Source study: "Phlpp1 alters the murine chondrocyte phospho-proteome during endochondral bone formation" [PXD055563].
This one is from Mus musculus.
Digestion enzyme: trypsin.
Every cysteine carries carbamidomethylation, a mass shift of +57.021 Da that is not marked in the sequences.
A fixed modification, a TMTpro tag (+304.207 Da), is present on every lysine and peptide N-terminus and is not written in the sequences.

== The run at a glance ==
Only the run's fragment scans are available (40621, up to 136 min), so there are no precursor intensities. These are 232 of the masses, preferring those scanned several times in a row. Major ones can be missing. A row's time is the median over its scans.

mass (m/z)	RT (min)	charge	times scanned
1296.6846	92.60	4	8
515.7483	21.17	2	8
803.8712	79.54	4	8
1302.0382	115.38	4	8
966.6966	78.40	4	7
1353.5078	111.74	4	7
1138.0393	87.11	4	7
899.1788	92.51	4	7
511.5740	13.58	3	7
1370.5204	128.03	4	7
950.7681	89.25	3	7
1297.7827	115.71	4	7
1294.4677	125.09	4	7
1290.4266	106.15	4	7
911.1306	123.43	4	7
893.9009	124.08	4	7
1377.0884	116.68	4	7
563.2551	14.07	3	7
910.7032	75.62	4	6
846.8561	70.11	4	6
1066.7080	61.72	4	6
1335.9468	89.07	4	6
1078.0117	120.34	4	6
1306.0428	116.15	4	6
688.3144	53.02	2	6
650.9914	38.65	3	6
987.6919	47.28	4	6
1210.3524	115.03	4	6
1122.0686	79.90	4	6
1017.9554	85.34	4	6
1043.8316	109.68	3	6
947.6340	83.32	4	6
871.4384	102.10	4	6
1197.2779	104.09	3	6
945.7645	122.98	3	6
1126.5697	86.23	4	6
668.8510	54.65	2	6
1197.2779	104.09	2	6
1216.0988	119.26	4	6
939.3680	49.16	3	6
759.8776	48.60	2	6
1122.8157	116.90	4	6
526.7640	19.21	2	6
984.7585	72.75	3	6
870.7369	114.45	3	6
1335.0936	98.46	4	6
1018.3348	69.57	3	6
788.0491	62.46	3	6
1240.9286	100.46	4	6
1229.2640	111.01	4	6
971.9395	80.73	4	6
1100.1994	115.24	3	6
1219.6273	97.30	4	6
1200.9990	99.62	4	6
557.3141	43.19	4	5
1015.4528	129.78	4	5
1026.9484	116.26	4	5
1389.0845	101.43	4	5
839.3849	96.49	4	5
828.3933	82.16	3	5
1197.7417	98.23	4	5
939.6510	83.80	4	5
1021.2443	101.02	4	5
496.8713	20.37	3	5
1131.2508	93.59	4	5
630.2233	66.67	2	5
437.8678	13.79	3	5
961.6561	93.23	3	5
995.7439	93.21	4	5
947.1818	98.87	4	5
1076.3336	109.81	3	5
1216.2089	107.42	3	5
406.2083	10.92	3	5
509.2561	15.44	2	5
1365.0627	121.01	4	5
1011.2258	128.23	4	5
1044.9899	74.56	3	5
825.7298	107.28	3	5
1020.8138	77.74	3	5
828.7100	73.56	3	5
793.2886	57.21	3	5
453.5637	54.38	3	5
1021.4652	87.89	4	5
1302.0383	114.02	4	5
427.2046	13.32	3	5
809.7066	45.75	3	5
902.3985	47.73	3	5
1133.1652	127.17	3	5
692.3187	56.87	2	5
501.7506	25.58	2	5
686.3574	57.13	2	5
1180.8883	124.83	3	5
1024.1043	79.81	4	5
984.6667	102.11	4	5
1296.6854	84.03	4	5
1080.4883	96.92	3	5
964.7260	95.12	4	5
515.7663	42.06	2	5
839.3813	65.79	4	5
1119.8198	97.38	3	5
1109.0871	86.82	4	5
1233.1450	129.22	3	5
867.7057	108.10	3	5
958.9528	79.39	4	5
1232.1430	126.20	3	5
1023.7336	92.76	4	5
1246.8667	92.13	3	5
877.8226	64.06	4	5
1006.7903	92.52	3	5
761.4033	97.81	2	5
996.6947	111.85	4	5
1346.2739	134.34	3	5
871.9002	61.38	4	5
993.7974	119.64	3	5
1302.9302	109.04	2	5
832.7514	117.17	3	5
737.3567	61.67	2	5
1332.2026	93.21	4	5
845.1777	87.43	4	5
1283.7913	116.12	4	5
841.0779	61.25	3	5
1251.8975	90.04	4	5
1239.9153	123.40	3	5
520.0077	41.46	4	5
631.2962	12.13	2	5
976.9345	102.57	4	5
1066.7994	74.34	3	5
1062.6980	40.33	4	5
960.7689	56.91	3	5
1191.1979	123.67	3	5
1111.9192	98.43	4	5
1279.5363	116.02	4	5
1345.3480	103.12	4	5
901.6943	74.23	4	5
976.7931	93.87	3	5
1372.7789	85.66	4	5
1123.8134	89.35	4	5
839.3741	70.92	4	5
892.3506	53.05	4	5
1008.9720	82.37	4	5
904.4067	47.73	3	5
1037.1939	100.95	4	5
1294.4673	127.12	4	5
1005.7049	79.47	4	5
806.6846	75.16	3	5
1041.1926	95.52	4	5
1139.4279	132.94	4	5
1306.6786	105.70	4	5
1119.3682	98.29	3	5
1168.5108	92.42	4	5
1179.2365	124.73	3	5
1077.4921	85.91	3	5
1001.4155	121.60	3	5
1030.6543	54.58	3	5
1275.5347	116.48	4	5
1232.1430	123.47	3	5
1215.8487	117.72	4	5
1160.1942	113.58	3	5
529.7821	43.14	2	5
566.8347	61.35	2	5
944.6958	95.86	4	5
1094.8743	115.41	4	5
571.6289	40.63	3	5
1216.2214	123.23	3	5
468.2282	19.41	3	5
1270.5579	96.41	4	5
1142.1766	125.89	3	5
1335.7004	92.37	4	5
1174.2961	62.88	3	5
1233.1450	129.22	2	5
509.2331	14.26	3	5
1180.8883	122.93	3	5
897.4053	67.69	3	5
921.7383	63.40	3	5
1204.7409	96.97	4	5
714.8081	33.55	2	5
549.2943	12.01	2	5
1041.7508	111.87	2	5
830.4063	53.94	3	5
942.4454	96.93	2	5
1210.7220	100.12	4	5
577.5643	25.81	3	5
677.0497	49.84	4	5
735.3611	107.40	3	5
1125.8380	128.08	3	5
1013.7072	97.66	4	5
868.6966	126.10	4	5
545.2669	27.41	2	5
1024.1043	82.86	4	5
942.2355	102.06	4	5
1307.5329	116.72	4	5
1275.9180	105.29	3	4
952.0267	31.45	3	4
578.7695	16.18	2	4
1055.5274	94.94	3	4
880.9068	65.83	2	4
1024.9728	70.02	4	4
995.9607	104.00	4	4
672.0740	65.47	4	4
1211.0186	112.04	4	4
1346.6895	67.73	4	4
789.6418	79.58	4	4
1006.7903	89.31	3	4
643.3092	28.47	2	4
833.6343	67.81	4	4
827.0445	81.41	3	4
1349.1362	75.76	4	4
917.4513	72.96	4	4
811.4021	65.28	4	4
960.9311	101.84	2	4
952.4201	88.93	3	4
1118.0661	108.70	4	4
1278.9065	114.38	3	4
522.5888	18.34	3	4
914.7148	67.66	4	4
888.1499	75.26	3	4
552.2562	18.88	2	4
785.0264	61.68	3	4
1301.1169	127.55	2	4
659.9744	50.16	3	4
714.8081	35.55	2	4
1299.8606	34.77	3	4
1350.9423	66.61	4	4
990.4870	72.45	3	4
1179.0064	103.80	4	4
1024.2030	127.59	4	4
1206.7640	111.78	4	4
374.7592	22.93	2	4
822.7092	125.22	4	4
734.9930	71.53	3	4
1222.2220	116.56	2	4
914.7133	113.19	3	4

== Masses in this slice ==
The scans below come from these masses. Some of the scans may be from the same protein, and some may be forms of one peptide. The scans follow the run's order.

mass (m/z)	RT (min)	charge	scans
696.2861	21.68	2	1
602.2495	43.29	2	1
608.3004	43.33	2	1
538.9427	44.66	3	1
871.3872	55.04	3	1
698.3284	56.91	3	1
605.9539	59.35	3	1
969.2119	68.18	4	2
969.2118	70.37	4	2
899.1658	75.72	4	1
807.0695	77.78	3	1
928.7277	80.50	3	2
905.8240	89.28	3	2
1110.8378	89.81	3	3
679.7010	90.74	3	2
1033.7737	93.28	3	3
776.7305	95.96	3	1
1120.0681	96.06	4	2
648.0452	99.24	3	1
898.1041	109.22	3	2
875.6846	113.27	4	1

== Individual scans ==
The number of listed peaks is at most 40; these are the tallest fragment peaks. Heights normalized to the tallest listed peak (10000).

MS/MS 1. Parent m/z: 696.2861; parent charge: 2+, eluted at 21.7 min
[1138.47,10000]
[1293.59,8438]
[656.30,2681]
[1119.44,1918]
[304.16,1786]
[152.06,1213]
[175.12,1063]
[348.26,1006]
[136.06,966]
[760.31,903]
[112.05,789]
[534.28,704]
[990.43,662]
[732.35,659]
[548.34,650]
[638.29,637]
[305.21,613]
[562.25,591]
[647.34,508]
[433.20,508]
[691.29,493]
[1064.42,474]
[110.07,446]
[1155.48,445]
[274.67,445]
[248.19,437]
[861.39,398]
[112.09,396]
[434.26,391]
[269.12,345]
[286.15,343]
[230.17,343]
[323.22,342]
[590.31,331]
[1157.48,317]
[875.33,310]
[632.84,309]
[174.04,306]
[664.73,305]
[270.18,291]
Peptide: NDS[+79.9663]EEEER (high, 99%)
Source protein: PAX3- and PAX7-binding protein 1 (Paxbp1, P58501)
Fragment ions:
112.09,imm(R-NH3)
175.12,y_1
286.15,y_2-H2O
304.16,y_2
305.21,intact tag
433.20,y_3
534.28,b_2
562.25,y_4
691.29,y_5
732.35,b_4-H3PO4
760.31,y_6-H3PO4
861.39,b_5-H3PO4
875.33,y_7-H3PO4
990.43,b_6-H3PO4

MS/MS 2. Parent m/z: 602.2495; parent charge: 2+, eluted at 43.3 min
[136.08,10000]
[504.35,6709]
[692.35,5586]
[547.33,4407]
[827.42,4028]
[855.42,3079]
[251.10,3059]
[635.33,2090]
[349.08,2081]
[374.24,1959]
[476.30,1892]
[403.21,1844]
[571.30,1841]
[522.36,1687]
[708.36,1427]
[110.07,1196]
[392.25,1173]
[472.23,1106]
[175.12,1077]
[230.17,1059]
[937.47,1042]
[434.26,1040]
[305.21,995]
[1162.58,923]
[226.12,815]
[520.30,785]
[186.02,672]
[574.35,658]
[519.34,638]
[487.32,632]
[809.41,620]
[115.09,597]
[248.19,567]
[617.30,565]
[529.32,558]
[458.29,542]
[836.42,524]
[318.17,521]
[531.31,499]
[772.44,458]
Peptide: SQDGYYS[+79.9663] (fairly high, 95%)
Source protein: ATP-dependent DNA/RNA helicase DHX36 (Dhx36, Q8VHK9)
Fragment ions:
136.08,imm(Y)
186.02,y_1
251.10,y_2-H3PO4
305.21,intact tag
349.08,y_2
392.25,b_1
520.30,b_2
635.33,b_3
692.35,b_4
827.42,a_5
855.42,b_5

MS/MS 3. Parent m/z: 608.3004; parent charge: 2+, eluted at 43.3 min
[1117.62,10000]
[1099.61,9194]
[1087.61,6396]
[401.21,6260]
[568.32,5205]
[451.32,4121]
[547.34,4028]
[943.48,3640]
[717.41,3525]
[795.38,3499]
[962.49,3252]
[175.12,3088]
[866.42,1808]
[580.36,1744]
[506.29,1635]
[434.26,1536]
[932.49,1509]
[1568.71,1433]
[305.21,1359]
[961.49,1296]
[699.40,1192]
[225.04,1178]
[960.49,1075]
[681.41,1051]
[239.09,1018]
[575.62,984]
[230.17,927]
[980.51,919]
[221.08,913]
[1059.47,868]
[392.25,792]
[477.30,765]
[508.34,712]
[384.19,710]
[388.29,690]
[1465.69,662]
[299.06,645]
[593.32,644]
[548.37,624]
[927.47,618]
Peptide: ELST[+79.9663]PER (very low, 35%); or ELS[+79.9663]TPER (very low, 10%)
Source protein: Testis-expressed protein 264 homolog (Tex264, E9Q137), if the peptide is right
Fragment ions, taking the likeliest candidate:
175.12,y_1
305.21,intact tag
384.19,y_3-NH3
401.21,y_3
434.26,b_1
547.34,b_2
717.41,b_4-H3PO4

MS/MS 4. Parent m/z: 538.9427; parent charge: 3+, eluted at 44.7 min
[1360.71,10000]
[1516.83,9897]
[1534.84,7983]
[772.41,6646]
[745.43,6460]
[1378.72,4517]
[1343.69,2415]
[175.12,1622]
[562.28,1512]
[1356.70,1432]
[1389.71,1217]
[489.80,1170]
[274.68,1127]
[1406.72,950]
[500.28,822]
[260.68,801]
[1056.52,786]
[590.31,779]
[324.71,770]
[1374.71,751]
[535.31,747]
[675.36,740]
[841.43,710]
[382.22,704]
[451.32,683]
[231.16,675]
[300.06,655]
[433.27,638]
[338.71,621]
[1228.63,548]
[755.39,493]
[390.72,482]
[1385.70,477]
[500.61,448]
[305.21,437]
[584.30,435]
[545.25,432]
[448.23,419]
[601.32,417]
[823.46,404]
Peptide: RSQS[+79.9663]PINCIR (high, 99%)
Source protein: P2R1A-PPP2R2A-interacting phosphatase regulator 1 (Pabir1, Q9DB52)
Fragment ions:
175.12,y_1
231.16,b_1++
274.68,b_2++
305.21,intact tag
338.71,b_3++
448.23,y_3
535.31,b_7-H3PO4++
545.25,y_4-NH3
562.28,y_4
584.30,b_7++
675.36,y_5
745.43,b_4-H3PO4
755.39,y_6-NH3
772.41,y_6
841.43,y_7-H3PO4
1056.52,y_9-H3PO4

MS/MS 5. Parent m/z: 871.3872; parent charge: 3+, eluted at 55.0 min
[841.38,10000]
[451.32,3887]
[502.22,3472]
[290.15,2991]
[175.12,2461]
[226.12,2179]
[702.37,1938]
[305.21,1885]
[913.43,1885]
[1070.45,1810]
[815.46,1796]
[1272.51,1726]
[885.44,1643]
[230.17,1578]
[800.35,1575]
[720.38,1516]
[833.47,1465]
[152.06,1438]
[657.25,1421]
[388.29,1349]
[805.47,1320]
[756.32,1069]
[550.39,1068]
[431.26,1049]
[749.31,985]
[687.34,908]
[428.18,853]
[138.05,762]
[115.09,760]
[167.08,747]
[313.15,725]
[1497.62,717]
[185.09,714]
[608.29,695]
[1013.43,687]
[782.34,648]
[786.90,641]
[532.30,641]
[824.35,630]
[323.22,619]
Peptide: GS[+79.9663]TTSIPSPQSDGGDPNQPDDR (medium, 75%); or GST[+79.9663]TSIPSPQSDGGDPNQPDDR (very low, 10%); or GSTT[+79.9663]SIPSPQSDGGDPNQPDDR (very low, 10%)
Source protein: Nucleotidyltransferase MB21D2 (Mb21d2, Q8C525)
Fragment ions, taking the likeliest candidate:
167.08,internal PS-H2O
175.12,y_1
185.09,internal PS
226.12,internal PQ
290.15,y_2
305.21,intact tag
313.15,internal SPQ
428.18,internal PQSD
431.26,b_2-H3PO4
502.22,y_4
532.30,b_3-H3PO4
720.38,b_5-H3PO4
749.31,y_14++
800.35,b_5-H2O
824.35,y_7-NH3
833.47,b_6-H3PO4
841.38,y_7
913.43,b_6-H2O
1013.43,y_9
1070.45,y_10
1272.51,y_12
1497.62,y_14

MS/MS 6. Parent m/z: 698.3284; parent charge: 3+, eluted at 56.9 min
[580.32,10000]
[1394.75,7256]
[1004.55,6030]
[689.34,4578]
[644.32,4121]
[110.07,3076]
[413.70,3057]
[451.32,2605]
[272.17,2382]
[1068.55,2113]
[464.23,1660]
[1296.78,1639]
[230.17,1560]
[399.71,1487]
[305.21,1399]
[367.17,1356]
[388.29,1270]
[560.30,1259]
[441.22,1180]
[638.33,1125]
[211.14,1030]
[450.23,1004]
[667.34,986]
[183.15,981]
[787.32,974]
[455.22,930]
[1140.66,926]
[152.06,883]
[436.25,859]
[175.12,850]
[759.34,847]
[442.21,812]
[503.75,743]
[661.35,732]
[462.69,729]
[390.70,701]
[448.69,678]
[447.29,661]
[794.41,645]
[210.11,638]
Peptide: GS[+79.9663]EEHTPLVDPQM[+15.9949]PR (high, 99%)
Source protein: Tubby-related protein 3 (Tulp3, O88413)
Fragment ions:
110.07,imm(H)
175.12,y_1
210.11,y_3++
272.17,y_2
305.21,intact tag
413.70,b_5-H3PO4++
462.69,b_5++
464.23,b_6-H3PO4++
560.30,b_3-H3PO4
580.32,y_5-CH4SO
644.32,y_5
689.34,b_4-H3PO4
759.34,y_6
787.32,b_4
794.41,y_7-CH4SO
1004.55,y_9-CH4SO
1068.55,y_9

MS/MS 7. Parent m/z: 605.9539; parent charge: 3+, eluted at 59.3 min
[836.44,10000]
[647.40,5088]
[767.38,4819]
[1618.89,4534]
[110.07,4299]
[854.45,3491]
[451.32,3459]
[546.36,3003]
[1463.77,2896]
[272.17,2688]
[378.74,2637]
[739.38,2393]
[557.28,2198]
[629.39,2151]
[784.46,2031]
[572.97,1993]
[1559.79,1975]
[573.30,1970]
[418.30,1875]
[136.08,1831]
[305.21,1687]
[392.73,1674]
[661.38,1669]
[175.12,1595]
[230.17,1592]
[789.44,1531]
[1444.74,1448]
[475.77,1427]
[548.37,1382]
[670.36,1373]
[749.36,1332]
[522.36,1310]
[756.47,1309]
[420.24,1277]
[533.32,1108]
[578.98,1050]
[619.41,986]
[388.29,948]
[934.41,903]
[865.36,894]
Peptide: LQTHPS[+79.9663]LGS[+79.9663]QAGR (high, 99%)
Source protein: MyoD family inhibitor (Mdfi, P70331)
Fragment ions:
110.07,imm(H)
175.12,y_1
305.21,intact tag
392.73,b_4++
418.30,b_1
475.77,b_6-H3PO4++
546.36,b_2
557.28,y_6-H3PO4
573.30,prec-H3PO4+++
619.41,a_3
629.39,b_3-H2O
647.40,b_3
670.36,y_7-H3PO4
756.47,a_4
784.46,b_4
934.41,y_9-H3PO4

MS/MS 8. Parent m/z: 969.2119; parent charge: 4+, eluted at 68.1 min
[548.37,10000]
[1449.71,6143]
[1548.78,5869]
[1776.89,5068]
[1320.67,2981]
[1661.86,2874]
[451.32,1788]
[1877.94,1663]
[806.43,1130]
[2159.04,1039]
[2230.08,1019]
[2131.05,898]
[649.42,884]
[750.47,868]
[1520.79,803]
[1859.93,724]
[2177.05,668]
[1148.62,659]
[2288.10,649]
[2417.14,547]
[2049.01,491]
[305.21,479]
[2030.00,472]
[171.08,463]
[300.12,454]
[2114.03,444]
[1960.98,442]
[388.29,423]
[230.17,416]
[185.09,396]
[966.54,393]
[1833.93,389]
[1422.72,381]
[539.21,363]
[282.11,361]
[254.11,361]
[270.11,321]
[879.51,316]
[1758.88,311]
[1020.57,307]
Peptide: ERTDLTQGDEVIDTTS[+79.9663]EAGETSSTSETTPK (very low, 30%); or ERTDLTQGDEVIDTT[+79.9663]SEAGETSSTSETTPK (very low, 20%); or ERTDLTQGDEVIDTTSEAGETS[+79.9663]STSETTPK (very low, 15%); or ERTDLTQGDEVIDTTSEAGETSS[+79.9663]TSETTPK (very low, 15%)
Source protein: E3 SUMO-protein ligase RanBP2 (Ranbp2, Q9ERU9), if the peptide is right
Fragment ions, taking the likeliest candidate:
305.21,intact tag
451.32,y_1
548.37,y_2
649.42,y_3
750.47,y_4
806.43,b_4
879.51,y_5
966.54,y_6
1020.57,b_6
1148.62,b_7
1320.67,b_9
1449.71,b_10
1520.79,a_11
1548.78,b_11
1661.86,b_12
1758.88,b_13-H2O
1776.89,b_13
1859.93,b_14-H2O
1877.94,b_14
1960.98,b_15-H2O
2177.05,b_17-H3PO4

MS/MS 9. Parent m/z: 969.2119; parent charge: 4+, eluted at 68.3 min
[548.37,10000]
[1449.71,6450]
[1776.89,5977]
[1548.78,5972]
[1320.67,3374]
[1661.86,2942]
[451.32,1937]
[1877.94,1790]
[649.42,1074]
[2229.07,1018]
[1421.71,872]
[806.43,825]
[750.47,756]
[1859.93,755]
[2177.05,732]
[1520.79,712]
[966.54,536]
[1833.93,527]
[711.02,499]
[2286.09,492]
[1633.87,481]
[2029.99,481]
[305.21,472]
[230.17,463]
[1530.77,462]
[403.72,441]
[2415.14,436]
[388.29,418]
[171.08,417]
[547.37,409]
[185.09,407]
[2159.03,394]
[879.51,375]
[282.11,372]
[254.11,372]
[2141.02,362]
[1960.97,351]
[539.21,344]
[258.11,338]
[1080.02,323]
Peptide: ERTDLTQGDEVIDTTS[+79.9663]EAGETSSTSETTPK (very low, 30%); or ERTDLTQGDEVIDTT[+79.9663]SEAGETSSTSETTPK (very low, 15%); or ERTDLTQGDEVIDTTSEAGETS[+79.9663]STSETTPK (very low, 15%); or ERTDLTQGDEVIDTTSEAGETSS[+79.9663]TSETTPK (very low, 15%)
Source protein: E3 SUMO-protein ligase RanBP2 (Ranbp2, Q9ERU9), if the peptide is right
Fragment ions, taking the likeliest candidate:
258.11,internal EAG
305.21,intact tag
403.72,b_4++
451.32,y_1
548.37,y_2
649.42,y_3
750.47,y_4
806.43,b_4
879.51,y_5
966.54,y_6
1320.67,b_9
1421.71,a_10
1449.71,b_10
1520.79,a_11
1530.77,b_11-H2O
1548.78,b_11
1633.87,a_12
1661.86,b_12
1776.89,b_13
1859.93,b_14-H2O
1877.94,b_14
1960.97,b_15-H2O
2177.05,b_17-H3PO4

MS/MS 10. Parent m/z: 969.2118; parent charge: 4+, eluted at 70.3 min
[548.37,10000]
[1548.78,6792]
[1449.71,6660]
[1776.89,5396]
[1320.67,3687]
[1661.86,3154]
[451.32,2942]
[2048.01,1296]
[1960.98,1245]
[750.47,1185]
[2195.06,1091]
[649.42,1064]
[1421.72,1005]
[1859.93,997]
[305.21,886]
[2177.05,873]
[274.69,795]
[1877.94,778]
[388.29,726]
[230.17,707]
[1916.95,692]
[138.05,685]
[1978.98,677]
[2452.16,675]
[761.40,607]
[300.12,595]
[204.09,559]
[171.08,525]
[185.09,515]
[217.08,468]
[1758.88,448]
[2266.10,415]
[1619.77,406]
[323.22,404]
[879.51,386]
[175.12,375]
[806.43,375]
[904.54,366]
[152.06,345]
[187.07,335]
Peptide: ERTDLTQGDEVIDTTSEAGETS[+79.9663]STSETTPK (very low, 25%); or ERTDLTQGDEVIDTTSEAGETSS[+79.9663]TSETTPK (very low, 25%); or ERTDLTQGDEVIDTTSEAGETSSTS[+79.9663]ETTPK (very low, 20%); or ERTDLTQGDEVIDTTSEAGETSST[+79.9663]SETTPK (very low, 10%)
Source protein: E3 SUMO-protein ligase RanBP2 (Ranbp2, Q9ERU9)
Fragment ions, taking the likeliest candidate:
187.07,internal GE
217.08,internal TD
274.69,y_2++
305.21,intact tag
451.32,y_1
548.37,y_2
649.42,y_3
750.47,y_4
806.43,b_4
879.51,y_5
1320.67,b_9
1421.72,a_10
1449.71,b_10
1548.78,b_11
1661.86,b_12
1758.88,b_13-H2O
1776.89,b_13
1859.93,b_14-H2O
1877.94,b_14
1960.98,b_15-H2O
1978.98,b_15
2048.01,b_16-H2O
2177.05,b_17-H2O
2195.06,b_17
2266.10,b_18
2452.16,b_20

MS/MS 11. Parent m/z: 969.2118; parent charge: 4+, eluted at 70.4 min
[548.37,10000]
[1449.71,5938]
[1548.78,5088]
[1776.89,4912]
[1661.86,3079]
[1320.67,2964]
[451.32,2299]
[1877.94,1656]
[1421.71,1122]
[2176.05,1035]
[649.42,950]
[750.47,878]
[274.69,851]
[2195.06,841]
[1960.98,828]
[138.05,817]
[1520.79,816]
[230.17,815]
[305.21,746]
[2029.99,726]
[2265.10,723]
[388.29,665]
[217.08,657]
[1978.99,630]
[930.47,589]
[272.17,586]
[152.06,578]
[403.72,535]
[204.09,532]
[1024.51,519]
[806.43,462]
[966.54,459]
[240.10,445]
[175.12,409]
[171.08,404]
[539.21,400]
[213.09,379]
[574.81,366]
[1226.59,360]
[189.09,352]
Peptide: ERTDLTQGDEVIDTTSEAGETS[+79.9663]STSETTPK (very low, 25%); or ERTDLTQGDEVIDTTSEAGETSS[+79.9663]TSETTPK (very low, 25%); or ERTDLTQGDEVIDTTS[+79.9663]EAGETSSTSETTPK (very low, 20%); or ERTDLTQGDEVIDTTSEAGET[+79.9663]SSTSETTPK (very low, 15%)
Source protein: E3 SUMO-protein ligase RanBP2 (Ranbp2, Q9ERU9), if the peptide is right
Fragment ions, taking the likeliest candidate:
171.08,internal TS-H2O
189.09,internal TS
217.08,internal TD
274.69,y_2++
305.21,intact tag
403.72,b_4++
451.32,y_1
548.37,y_2
574.81,b_7++
649.42,y_3
750.47,y_4
806.43,b_4
930.47,b_14-H2O++
966.54,y_6
1024.51,b_16-H2O++
1226.59,b_20++
1320.67,b_9
1421.71,a_10
1449.71,b_10
1520.79,a_11
1548.78,b_11
1661.86,b_12
1776.89,b_13
1877.94,b_14
1960.98,b_15-H2O
1978.99,b_15
2195.06,b_17

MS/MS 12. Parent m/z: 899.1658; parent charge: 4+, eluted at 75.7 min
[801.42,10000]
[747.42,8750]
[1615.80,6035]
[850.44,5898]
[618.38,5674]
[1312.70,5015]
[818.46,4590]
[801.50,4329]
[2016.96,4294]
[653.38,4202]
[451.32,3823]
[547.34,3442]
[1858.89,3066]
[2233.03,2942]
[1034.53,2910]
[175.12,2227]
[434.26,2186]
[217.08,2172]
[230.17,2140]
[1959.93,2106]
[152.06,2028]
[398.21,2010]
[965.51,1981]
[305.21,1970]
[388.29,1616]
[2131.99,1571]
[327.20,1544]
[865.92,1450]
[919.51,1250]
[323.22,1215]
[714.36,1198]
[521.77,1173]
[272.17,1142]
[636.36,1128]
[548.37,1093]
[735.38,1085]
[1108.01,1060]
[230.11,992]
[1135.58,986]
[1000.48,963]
Peptide: ELAEATDTQTDGTGADTSDASSVSLDVRPGS[+79.9663]R (high, 99%)
Source protein: Testis-expressed protein 264 homolog (Tex264, E9Q137)
Fragment ions:
175.12,y_1
217.08,internal TD
230.11,internal TQ
305.21,intact tag
327.20,y_6-H3PO4++
398.21,y_4-H3PO4
434.26,b_1
547.34,b_2
618.38,b_3
653.38,y_6-H3PO4
714.36,y_14-H3PO4++
747.42,b_4
818.46,b_5
865.92,y_17-H3PO4++
919.51,b_6
1034.53,b_7
1135.58,b_8
1312.70,y_13-H3PO4
1615.80,y_16-H3PO4
1858.89,y_19-H3PO4
1959.93,y_20-H3PO4
2016.96,y_21-H3PO4
2131.99,y_22-H3PO4
2233.03,y_23-H3PO4

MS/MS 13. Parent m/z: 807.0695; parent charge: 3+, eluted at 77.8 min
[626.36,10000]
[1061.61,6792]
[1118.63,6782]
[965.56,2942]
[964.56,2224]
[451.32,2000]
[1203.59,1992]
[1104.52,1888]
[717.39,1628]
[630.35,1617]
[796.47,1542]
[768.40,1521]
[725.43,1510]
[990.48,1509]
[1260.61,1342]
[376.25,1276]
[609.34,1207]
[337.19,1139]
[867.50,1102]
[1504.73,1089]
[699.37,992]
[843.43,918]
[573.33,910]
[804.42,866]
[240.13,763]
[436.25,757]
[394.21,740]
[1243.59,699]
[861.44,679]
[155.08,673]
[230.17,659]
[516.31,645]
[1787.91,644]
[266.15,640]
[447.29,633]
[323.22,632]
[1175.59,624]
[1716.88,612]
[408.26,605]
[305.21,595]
Peptide: AAS[+79.9663]GGSSGENVGPPAAVPGPLSR (high, 98%)
Source protein: Isoform 2 of Serine/threonine-protein kinase TAO2 (Taok2, Q6ZQ29-2) (or a close relative)
Fragment ions:
155.08,internal GP
240.13,internal PAA
266.15,internal PPA
305.21,intact tag
337.19,internal PPAA
376.25,b_1
436.25,internal PPAAV
447.29,b_2
516.31,b_3-H3PO4
573.33,b_4-H3PO4
609.34,y_6-NH3
626.36,y_6
630.35,b_5-H3PO4
717.39,b_6-H3PO4
725.43,y_7
796.47,y_8
804.42,b_7-H3PO4
861.44,b_8-H3PO4
867.50,y_9
964.56,y_10
990.48,b_9-H3PO4
1061.61,y_11
1104.52,b_10-H3PO4
1118.63,y_12
1203.59,b_11-H3PO4
1260.61,b_12-H3PO4
1787.91,y_20-H2O

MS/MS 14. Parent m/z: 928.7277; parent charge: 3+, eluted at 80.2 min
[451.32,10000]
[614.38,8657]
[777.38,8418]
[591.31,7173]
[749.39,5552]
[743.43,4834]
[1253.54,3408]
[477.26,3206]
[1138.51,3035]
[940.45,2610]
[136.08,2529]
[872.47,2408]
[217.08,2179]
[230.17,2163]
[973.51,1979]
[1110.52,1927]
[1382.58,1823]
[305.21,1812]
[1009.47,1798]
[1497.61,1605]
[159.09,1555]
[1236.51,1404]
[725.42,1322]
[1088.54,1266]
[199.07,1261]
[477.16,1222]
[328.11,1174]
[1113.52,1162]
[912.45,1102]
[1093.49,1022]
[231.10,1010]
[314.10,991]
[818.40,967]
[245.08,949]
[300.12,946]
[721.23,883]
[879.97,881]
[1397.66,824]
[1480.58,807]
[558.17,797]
Peptide: GDNWYS[+79.9663]EDEDTDTEEYK (high, 99%)
Source protein: Chaperone Ric-8B (Ric8b, Q80XE1)
Fragment ions:
136.08,imm(Y)
159.09,imm(W)
199.07,internal DT-H2O
217.08,internal DT
231.10,internal TE
245.08,internal ED
305.21,intact tag
451.32,y_1
477.26,b_2
591.31,b_3
614.38,y_2
725.42,y_3-H2O
743.43,y_3
749.39,a_4
777.38,b_4
872.47,y_4
912.45,a_5
940.45,b_5
973.51,y_5
1009.47,b_6-H3PO4
1088.54,y_6
1138.51,b_7-H3PO4
1253.54,b_8-H3PO4
1382.58,b_9-H3PO4
1497.61,b_10-H3PO4

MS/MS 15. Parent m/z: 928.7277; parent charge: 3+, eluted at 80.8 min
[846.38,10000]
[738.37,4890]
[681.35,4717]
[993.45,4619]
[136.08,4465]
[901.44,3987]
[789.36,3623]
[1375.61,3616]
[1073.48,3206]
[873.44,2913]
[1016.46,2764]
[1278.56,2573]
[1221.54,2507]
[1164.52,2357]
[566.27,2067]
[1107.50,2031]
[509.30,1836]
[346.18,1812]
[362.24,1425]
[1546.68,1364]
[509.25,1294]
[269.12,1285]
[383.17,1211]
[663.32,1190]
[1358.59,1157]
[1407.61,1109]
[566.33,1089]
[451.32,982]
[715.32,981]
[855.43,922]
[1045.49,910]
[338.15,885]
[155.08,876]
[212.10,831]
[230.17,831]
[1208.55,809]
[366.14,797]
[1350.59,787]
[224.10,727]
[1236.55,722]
Peptide: GDNWY[+79.9663]SEDEDTDTEEYK (low, 45%); or GDNWYS[+79.9663]EDEDTDTEEYK (very low, 5%)
Source protein: Chaperone Ric-8B (Ric8b, Q80XE1), if the peptide is right
Fragment ions, taking the likeliest candidate:
136.08,imm(Y)
362.24,b_1
451.32,y_1
855.43,y_4-NH3

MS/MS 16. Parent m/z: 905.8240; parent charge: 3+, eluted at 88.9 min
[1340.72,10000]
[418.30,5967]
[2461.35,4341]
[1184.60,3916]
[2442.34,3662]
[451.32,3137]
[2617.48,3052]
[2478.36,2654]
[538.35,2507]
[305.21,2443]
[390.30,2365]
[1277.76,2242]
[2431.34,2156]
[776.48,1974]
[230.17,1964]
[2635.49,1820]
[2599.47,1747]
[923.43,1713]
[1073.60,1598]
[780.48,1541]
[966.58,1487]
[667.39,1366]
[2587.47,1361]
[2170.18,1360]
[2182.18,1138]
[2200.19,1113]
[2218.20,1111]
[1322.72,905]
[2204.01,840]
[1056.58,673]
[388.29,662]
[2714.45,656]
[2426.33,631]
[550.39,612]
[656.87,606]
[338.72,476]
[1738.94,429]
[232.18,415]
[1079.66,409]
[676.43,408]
Peptide: LPNNSSRPST[+79.9663]PTISVLESK (medium, 70%); or LPNNSSRPS[+79.9663]TPTISVLESK (very low, 25%)
Source protein: Histone-lysine N-methyltransferase EZH2 (Ezh2, Q61188)
Fragment ions, taking the likeliest candidate:
305.21,intact tag
390.30,a_1
418.30,b_1
451.32,y_1
538.35,y_2
667.39,y_3
780.48,y_4
966.58,y_6
1056.58,b_7-NH3
1073.60,b_7
1079.66,y_7
1277.76,y_9
1340.72,b_10-H3PO4
1738.94,b_14-H3PO4
2200.19,y_18-H3PO4

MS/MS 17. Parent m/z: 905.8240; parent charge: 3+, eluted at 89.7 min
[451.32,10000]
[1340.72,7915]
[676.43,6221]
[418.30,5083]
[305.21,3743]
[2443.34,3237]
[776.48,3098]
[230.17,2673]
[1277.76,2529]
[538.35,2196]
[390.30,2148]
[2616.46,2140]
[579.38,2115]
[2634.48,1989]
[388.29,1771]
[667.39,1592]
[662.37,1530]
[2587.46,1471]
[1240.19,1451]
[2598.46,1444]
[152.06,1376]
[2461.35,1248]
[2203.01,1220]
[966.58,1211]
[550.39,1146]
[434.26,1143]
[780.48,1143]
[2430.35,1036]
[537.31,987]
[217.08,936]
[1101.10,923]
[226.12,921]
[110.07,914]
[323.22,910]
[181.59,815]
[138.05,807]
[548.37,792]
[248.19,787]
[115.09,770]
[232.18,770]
Peptide: LPNNSSRPST[+79.9663]PTISVLESK (low, 60%); or LPNNSSRPS[+79.9663]TPTISVLESK (very low, 25%)
Source protein: Histone-lysine N-methyltransferase EZH2 (Ezh2, Q61188)
Fragment ions, taking the likeliest candidate:
217.08,internal ES
305.21,intact tag
390.30,a_1
418.30,b_1
451.32,y_1
537.31,b_7++
538.35,y_2
667.39,y_3
780.48,y_4
966.58,y_6
1277.76,y_9
1340.72,b_10-H3PO4

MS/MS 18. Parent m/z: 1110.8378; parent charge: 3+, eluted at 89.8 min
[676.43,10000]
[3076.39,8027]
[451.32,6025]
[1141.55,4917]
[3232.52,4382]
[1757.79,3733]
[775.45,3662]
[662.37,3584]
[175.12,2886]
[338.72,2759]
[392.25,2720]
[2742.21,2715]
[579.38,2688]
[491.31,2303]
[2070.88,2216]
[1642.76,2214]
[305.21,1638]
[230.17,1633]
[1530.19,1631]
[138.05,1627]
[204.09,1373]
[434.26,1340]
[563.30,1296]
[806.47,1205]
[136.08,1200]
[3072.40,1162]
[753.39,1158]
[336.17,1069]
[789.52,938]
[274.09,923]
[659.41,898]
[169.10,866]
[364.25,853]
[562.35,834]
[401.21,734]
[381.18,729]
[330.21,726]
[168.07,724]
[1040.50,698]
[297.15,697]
Peptide: SVPAFLQDES[+79.9663]DDRETDTASESSYQLR (fairly high, 90%)
Source protein: Synaptotagmin-like protein 2 (Sytl2, Q99N50)
Fragment ions:
136.08,imm(Y)
175.12,y_1
305.21,intact tag
364.25,a_1
392.25,b_1
491.31,b_2
659.41,b_4
753.39,y_6
806.47,b_5
1040.50,y_9
1141.55,y_10
1642.76,y_14
1757.79,y_15
2070.88,y_18-H3PO4
2742.21,y_24-H3PO4

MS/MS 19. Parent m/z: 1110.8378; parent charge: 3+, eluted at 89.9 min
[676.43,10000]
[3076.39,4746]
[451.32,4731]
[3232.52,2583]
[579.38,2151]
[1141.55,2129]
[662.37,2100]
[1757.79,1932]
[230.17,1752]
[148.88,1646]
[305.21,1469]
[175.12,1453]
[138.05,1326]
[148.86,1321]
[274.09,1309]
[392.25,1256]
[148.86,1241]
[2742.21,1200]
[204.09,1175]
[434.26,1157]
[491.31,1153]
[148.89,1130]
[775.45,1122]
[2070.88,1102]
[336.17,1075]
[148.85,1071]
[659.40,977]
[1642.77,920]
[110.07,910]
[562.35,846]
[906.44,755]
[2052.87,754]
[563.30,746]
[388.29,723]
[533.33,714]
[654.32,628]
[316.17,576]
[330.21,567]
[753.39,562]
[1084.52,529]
The same precursor as scan 18 and at about the same time. The peaks in common include scan 18's b_1, b_2, b_4, y_1, y_6, y_10, y_14 and y_15.
Peptide: SVPAFLQDES[+79.9663]DDRETDTASESSYQLR (fairly high, 90%)
Source protein: Synaptotagmin-like protein 2 (Sytl2, Q99N50)
Fragment ions:
175.12,y_1
305.21,intact tag
392.25,b_1
491.31,b_2
659.40,b_4
753.39,y_6
1141.55,y_10
1642.77,y_14
1757.79,y_15
2070.88,y_18-H3PO4
2742.21,y_24-H3PO4

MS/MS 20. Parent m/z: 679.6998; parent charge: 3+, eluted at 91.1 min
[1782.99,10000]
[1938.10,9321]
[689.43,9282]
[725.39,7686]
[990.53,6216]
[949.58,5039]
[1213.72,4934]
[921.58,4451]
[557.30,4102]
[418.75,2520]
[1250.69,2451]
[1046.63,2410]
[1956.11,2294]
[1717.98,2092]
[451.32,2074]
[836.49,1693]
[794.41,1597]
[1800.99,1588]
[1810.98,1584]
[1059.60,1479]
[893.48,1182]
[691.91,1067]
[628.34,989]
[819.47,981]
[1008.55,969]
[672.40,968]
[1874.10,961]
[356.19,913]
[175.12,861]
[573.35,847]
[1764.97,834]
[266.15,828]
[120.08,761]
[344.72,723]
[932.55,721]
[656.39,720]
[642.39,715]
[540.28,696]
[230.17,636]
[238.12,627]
Peptide: RIDFIPVS[+79.9663]PAPSPTR (high, 99%)
Source protein: P2R1A-PPP2R2A-interacting phosphatase regulator 1 (Pabir1, Q9DB52)
Fragment ions:
120.08,imm(F)
175.12,y_1
266.15,internal PAP
356.19,y_3-NH3
418.75,b_4++
540.28,y_5-NH3
557.30,y_5
573.35,b_7++
628.34,y_6
656.39,b_9-H3PO4++
672.40,b_3-NH3
689.43,b_3
691.91,b_10-H3PO4++
725.39,y_7
794.41,y_8-H3PO4
819.47,b_4-NH3
836.49,b_4
893.48,y_9-H3PO4
921.58,a_5
932.55,b_5-NH3
949.58,b_5
990.53,y_10-H3PO4
1046.63,b_6
1250.69,y_12-H3PO4

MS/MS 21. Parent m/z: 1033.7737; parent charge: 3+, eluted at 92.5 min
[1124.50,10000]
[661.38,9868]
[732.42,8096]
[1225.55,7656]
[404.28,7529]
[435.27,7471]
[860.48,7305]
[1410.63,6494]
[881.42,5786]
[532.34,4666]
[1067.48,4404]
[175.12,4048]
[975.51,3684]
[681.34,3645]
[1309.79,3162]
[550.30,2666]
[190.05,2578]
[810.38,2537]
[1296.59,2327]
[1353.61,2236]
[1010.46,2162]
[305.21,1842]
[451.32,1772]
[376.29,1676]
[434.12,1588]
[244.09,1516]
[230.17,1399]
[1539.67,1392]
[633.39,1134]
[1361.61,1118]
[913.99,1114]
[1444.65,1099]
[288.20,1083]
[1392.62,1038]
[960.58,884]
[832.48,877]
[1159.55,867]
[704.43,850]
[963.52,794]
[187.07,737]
Peptide: VQEAQDS[+79.9663]DSDTEGGATGGEAEMDFLR (low, 60%); or VQEAQDSDS[+79.9663]DTEGGATGGEAEMDFLR (very low, 35%); or VQEAQDSDSDT[+79.9663]EGGATGGEAEMDFLR (very low, 5%)
Source protein: NAD-dependent protein deacetylase sirtuin-2 (Sirt2, Q8VDQ8)
Fragment ions, taking the likeliest candidate:
175.12,y_1
187.07,internal EG
244.09,internal QD
288.20,y_2
305.21,intact tag
376.29,a_1
404.28,b_1
435.27,y_3
532.34,b_2
550.30,y_4
633.39,a_3
661.38,b_3
681.34,y_5
704.43,a_4
732.42,b_4
810.38,y_6
832.48,a_5
860.48,b_5
881.42,y_7
975.51,b_6
1010.46,y_8
1067.48,y_9
1124.50,y_10
1159.55,b_8-H3PO4
1225.55,y_11
1296.59,y_12
1353.61,y_13
1361.61,b_10-H3PO4
1392.62,y_14-H2O
1410.63,y_14
1539.67,y_15

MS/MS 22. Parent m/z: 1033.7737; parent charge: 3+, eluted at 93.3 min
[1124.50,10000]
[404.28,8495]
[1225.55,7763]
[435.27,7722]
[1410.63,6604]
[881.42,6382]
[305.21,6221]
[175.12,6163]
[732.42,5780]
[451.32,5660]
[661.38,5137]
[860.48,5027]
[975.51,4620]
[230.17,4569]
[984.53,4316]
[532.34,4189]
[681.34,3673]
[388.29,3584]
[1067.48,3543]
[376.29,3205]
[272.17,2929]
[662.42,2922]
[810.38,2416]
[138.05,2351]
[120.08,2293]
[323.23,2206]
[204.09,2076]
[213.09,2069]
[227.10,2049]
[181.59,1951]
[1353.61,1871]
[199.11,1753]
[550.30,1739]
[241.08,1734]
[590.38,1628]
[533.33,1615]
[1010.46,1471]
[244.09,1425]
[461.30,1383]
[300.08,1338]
Peptide: VQEAQDS[+79.9663]DSDTEGGATGGEAEMDFLR (low, 55%); or VQEAQDSDS[+79.9663]DTEGGATGGEAEMDFLR (very low, 35%); or VQEAQDSDSDT[+79.9663]EGGATGGEAEMDFLR (very low, 5%)
Source protein: NAD-dependent protein deacetylase sirtuin-2 (Sirt2, Q8VDQ8)
Fragment ions, taking the likeliest candidate:
120.08,imm(F)
175.12,y_1
244.09,internal QD
305.21,intact tag
376.29,a_1
404.28,b_1
435.27,y_3
532.34,b_2
550.30,y_4
661.38,b_3
681.34,y_5
732.42,b_4
810.38,y_6
860.48,b_5
881.42,y_7
975.51,b_6
1010.46,y_8
1067.48,y_9
1124.50,y_10
1225.55,y_11
1353.61,y_13
1410.63,y_14

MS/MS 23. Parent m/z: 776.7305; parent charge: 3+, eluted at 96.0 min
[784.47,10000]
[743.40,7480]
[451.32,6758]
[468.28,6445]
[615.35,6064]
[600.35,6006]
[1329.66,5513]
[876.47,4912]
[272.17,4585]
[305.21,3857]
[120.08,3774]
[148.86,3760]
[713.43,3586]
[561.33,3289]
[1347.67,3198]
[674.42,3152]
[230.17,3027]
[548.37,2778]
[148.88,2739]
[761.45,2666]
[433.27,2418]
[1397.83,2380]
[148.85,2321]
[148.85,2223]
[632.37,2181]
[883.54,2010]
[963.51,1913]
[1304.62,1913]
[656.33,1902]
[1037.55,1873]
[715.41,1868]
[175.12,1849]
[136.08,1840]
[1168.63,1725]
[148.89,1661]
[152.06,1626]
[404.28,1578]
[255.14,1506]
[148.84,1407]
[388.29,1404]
Peptide: QQLSDSVS[+79.9663]DTVALSAAVPR (low, 50%); or QQLSDSVSDT[+79.9663]VALSAAVPR (low, 50%)
Source protein: Phosphofurin acidic cluster sorting protein 2 (Pacs2, Q3V3Q7)
Fragment ions, taking the likeliest candidate:
175.12,y_1
255.14,y_2-NH3
272.17,y_2
305.21,intact tag
433.27,b_1
561.33,b_2
600.35,y_6
674.42,b_3
713.43,y_7
761.45,b_4
784.47,y_8
876.47,b_5
883.54,y_9
963.51,b_6
1168.63,y_12-H3PO4
1347.67,b_10-H3PO4

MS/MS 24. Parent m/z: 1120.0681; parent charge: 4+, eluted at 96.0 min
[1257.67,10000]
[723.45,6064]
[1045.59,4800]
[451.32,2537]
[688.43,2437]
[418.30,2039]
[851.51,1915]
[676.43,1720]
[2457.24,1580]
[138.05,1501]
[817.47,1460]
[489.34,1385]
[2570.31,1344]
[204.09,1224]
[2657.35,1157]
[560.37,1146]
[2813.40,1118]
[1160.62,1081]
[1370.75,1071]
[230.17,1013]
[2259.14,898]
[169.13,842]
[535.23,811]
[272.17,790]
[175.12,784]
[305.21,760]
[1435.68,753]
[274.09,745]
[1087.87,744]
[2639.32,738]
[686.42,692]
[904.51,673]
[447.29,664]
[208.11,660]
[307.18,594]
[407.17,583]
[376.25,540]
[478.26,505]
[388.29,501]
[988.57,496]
Peptide: LAAQESSEAEDVTVDRGPVAQLSSS[+79.9663]PVLPNGHQPLLQPR (low, 50%); or LAAQESSEAEDVTVDRGPVAQLSS[+79.9663]SPVLPNGHQPLLQPR (very low, 15%); or LAAQESSEAEDVTVDRGPVAQLS[+79.9663]SSPVLPNGHQPLLQPR (very low, 15%)
Source protein: WASH complex subunit 2 (Washc2, Q6PGL7)
Fragment ions, taking the likeliest candidate:
175.12,y_1
272.17,y_2
305.21,intact tag
418.30,b_1
489.34,b_2
560.37,b_3
688.43,b_4
723.45,y_6
817.47,b_5
851.51,y_7
904.51,b_6
988.57,y_8
1045.59,y_9
1435.68,b_11
2259.14,b_19

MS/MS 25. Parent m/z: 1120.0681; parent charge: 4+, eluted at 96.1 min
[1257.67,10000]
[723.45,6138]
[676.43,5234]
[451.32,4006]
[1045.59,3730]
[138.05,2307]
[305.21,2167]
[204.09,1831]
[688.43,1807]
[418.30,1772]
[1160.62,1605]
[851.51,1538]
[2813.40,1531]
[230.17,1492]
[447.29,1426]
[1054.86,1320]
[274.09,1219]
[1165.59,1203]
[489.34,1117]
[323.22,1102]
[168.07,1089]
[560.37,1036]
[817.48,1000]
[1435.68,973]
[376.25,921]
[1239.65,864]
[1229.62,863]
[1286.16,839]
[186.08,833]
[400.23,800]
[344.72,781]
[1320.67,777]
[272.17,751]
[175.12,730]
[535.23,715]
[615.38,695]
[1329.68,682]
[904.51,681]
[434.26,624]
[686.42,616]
Peptide: LAAQESSEAEDVTVDRGPVAQLSSS[+79.9663]PVLPNGHQPLLQPR (medium, 65%); or LAAQESSEAEDVTVDRGPVAQLSS[+79.9663]SPVLPNGHQPLLQPR (very low, 15%)
Source protein: WASH complex subunit 2 (Washc2, Q6PGL7)
Fragment ions, taking the likeliest candidate:
175.12,y_1
272.17,y_2
305.21,intact tag
400.23,y_3
418.30,b_1
489.34,b_2
560.37,b_3
688.43,b_4
723.45,y_6
817.48,b_5
851.51,y_7
904.51,b_6
1045.59,y_9
1165.59,b_20++
1229.62,b_21++
1239.65,y_11-NH3
1286.16,b_22++
1320.67,b_10
1329.68,b_23++
1435.68,b_11

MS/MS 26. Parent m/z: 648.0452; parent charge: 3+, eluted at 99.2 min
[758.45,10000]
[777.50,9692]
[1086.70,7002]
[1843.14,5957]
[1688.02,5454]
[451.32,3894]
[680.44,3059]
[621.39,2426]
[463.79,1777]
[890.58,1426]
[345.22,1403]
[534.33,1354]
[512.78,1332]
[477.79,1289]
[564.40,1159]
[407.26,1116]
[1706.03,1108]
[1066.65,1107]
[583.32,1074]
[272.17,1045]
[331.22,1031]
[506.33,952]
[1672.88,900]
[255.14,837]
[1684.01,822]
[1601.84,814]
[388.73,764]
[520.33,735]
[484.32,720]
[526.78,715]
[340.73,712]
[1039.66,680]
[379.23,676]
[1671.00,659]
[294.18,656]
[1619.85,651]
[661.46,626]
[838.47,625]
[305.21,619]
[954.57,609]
Peptide: RVES[+79.9663]PVLPPVLVPR (high, 99%)
Source protein: Mothers against decapentaplegic homolog 5 (Smad5, P97454) (or a close relative)
Fragment ions:
255.14,y_2-NH3
272.17,y_2
294.18,internal PPV
305.21,intact tag
340.73,y_6++
345.22,b_3++
407.26,internal PVLP
477.79,b_6-H3PO4++
484.32,y_4
506.33,internal PPVLV
526.78,b_6++
534.33,b_7-H3PO4++
583.32,b_7++
680.44,y_6
758.45,b_4-H3PO4
777.50,y_7
890.58,y_8
954.57,b_6-H3PO4
1086.70,y_10

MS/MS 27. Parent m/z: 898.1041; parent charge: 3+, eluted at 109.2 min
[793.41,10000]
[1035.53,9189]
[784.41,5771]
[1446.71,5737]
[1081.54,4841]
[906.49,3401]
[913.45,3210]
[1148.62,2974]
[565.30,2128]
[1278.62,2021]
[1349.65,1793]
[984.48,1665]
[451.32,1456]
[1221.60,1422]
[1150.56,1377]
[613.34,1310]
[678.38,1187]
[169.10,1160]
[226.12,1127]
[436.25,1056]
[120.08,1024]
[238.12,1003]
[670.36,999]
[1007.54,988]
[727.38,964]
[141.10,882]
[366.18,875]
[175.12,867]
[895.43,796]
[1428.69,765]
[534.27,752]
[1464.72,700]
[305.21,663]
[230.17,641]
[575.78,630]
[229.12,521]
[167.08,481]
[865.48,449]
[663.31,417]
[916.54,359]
Peptide: MELDLELPAGAS[+79.9663]PAEGGGPGGGGLR (high, 99%)
Source protein: P2R1A-PPP2R2A-interacting phosphatase regulator 1 (Pabir1, Q9DB52)
Fragment ions:
141.10,internal PA-CO
169.10,internal PA
175.12,y_1
226.12,internal PAG
229.12,internal LD
305.21,intact tag
436.25,b_1
565.30,b_2
575.78,y_14-H3PO4++
613.34,y_7
670.36,y_8
678.38,b_3
727.38,y_9
784.41,y_10
793.41,b_4
895.43,y_11-H2O
906.49,b_5
913.45,y_11
984.48,y_12
1007.54,a_6
1035.53,b_6
1081.54,y_13
1148.62,b_7
1150.56,y_14-H3PO4
1221.60,y_15-H3PO4
1278.62,y_16-H3PO4
1349.65,y_17-H3PO4
1446.71,y_18-H3PO4

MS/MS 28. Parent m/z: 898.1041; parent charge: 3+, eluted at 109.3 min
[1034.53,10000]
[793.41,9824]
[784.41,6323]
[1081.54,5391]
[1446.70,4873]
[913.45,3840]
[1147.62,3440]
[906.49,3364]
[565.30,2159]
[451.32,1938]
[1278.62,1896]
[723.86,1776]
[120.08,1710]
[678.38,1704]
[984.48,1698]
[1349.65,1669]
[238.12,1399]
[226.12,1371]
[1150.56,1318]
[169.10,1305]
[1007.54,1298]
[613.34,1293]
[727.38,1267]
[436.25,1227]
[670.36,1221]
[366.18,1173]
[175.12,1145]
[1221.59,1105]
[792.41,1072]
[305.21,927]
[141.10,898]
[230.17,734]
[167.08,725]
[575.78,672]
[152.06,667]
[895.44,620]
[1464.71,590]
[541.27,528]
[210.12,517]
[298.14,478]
Same precursor as scan 27 and at about the same time. Recurring here: scan 27's y_1, y_7, y_8, y_9, y_10, y_11, y_12 and y_13.
Peptide: MELDLELPAGAS[+79.9663]PAEGGGPGGGGLR (high, 99%)
Source protein: P2R1A-PPP2R2A-interacting phosphatase regulator 1 (Pabir1, Q9DB52)
Fragment ions:
141.10,internal PA-CO
169.10,internal PA
175.12,y_1
226.12,internal PAG
298.14,internal PAE
305.21,intact tag
436.25,b_1
541.27,y_13++
565.30,b_2
575.78,y_14-H3PO4++
613.34,y_7
670.36,y_8
678.38,b_3
723.86,y_18-H3PO4++
727.38,y_9
784.41,y_10
793.41,b_4
895.44,y_11-H2O
906.49,b_5
913.45,y_11
984.48,y_12
1081.54,y_13
1150.56,y_14-H3PO4
1221.59,y_15-H3PO4
1278.62,y_16-H3PO4
1349.65,y_17-H3PO4
1446.70,y_18-H3PO4

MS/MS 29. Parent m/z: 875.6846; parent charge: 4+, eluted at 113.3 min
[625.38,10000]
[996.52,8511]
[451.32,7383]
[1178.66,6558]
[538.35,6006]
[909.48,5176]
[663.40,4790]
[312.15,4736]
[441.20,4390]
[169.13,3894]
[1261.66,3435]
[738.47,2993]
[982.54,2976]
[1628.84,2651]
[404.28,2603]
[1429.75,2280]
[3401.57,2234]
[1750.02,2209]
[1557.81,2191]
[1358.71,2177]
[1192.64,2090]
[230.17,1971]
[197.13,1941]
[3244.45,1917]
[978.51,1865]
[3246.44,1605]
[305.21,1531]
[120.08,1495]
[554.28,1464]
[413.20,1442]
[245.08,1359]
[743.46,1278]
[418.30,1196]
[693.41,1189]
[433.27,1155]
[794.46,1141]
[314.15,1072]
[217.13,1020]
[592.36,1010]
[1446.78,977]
Peptide: VSTTTDSPVS[+79.9663]PAQAAS[+79.9663]PFIPVDELSSK (high, 99%)
Source protein: P2R1A-PPP2R2A-interacting phosphatase regulator 1 (Pabir1, Q9DB52)
Fragment ions:
120.08,imm(F)
169.13,internal PV-CO
197.13,internal PV
245.08,internal DE
305.21,intact tag
312.15,internal PVD
404.28,b_1
441.20,internal PVDE
451.32,y_1
538.35,y_2
554.28,internal PVDEL
592.36,b_3
625.38,y_3
693.41,b_4
738.47,y_4
794.46,b_5
909.48,b_6
978.51,b_7-H2O
982.54,y_6
996.52,b_7
1178.66,y_8
1192.64,b_9
1261.66,b_10-H3PO4
1358.71,b_11-H3PO4
1429.75,b_12-H3PO4
1557.81,b_13-H3PO4
1628.84,b_14-H3PO4

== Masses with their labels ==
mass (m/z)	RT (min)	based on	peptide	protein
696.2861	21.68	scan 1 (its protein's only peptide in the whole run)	NDS[+79.9663]EEEER	Paxbp1 (rests on one peptide)
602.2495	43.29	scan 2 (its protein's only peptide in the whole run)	SQDGYYS[+79.9663]	Dhx36 (rests on one peptide)
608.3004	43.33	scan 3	ELST[+79.9663]PER (only a guess)	Tex264, if the peptide is right
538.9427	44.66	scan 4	RSQS[+79.9663]PINCIR	Pabir1
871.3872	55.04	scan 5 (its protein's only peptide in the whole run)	GS[+79.9663]TTSIPSPQSDGGDPNQPDDR (site uncertain)	Mb21d2 (rests on one peptide)
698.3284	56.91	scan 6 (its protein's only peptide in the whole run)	GS[+79.9663]EEHTPLVDPQM[+15.9949]PR	Tulp3 (rests on one peptide)
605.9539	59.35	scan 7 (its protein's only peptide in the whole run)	LQTHPS[+79.9663]LGS[+79.9663]QAGR	Mdfi (rests on one peptide)
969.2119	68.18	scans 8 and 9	ERTDLTQGDEVIDTTS[+79.9663]EAGETSSTSETTPK (only a guess)	Ranbp2, if the peptide is right
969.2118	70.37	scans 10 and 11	ERTDLTQGDEVIDTTSEAGETS[+79.9663]STSETTPK (site uncertain)	Ranbp2
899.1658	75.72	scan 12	ELAEATDTQTDGTGADTSDASSVSLDVRPGS[+79.9663]R	Tex264
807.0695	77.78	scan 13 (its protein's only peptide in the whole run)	AAS[+79.9663]GGSSGENVGPPAAVPGPLSR	Taok2 (or a close relative) (rests on one peptide)
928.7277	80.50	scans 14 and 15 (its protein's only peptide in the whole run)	GDNWYS[+79.9663]EDEDTDTEEYK	Ric8b (rests on one peptide)
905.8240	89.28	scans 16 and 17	LPNNSSRPST[+79.9663]PTISVLESK (site uncertain)	Ezh2
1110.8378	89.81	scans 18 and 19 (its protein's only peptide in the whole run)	SVPAFLQDES[+79.9663]DDRETDTASESSYQLR	Sytl2 (rests on one peptide)
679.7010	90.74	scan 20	RIDFIPVS[+79.9663]PAPSPTR	Pabir1
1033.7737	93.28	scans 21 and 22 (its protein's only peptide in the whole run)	VQEAQDS[+79.9663]DSDTEGGATGGEAEMDFLR (site uncertain)	Sirt2 (rests on one peptide)
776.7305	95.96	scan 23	QQLSDSVS[+79.9663]DTVALSAAVPR (site uncertain)	Pacs2
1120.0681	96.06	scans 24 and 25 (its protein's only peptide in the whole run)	LAAQESSEAEDVTVDRGPVAQLSSS[+79.9663]PVLPNGHQPLLQPR (site uncertain)	Washc2 (rests on one peptide)
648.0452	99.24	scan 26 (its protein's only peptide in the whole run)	RVES[+79.9663]PVLPPVLVPR	Smad5 (or a close relative) (rests on one peptide)
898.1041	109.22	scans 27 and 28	MELDLELPAGAS[+79.9663]PAEGGGPGGGGLR	Pabir1
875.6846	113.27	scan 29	VSTTTDSPVS[+79.9663]PAQAAS[+79.9663]PFIPVDELSSK	Pabir1

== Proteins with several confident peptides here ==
- Scans 4, 20, 27, 28 and 29: 4 peptides of P2R1A-PPP2R2A-interacting phosphatase regulator 1 (Pabir1, Q9DB52). These scans cover residues 6-30, 133-147, 183-192 and 258-284 of its 284 residues.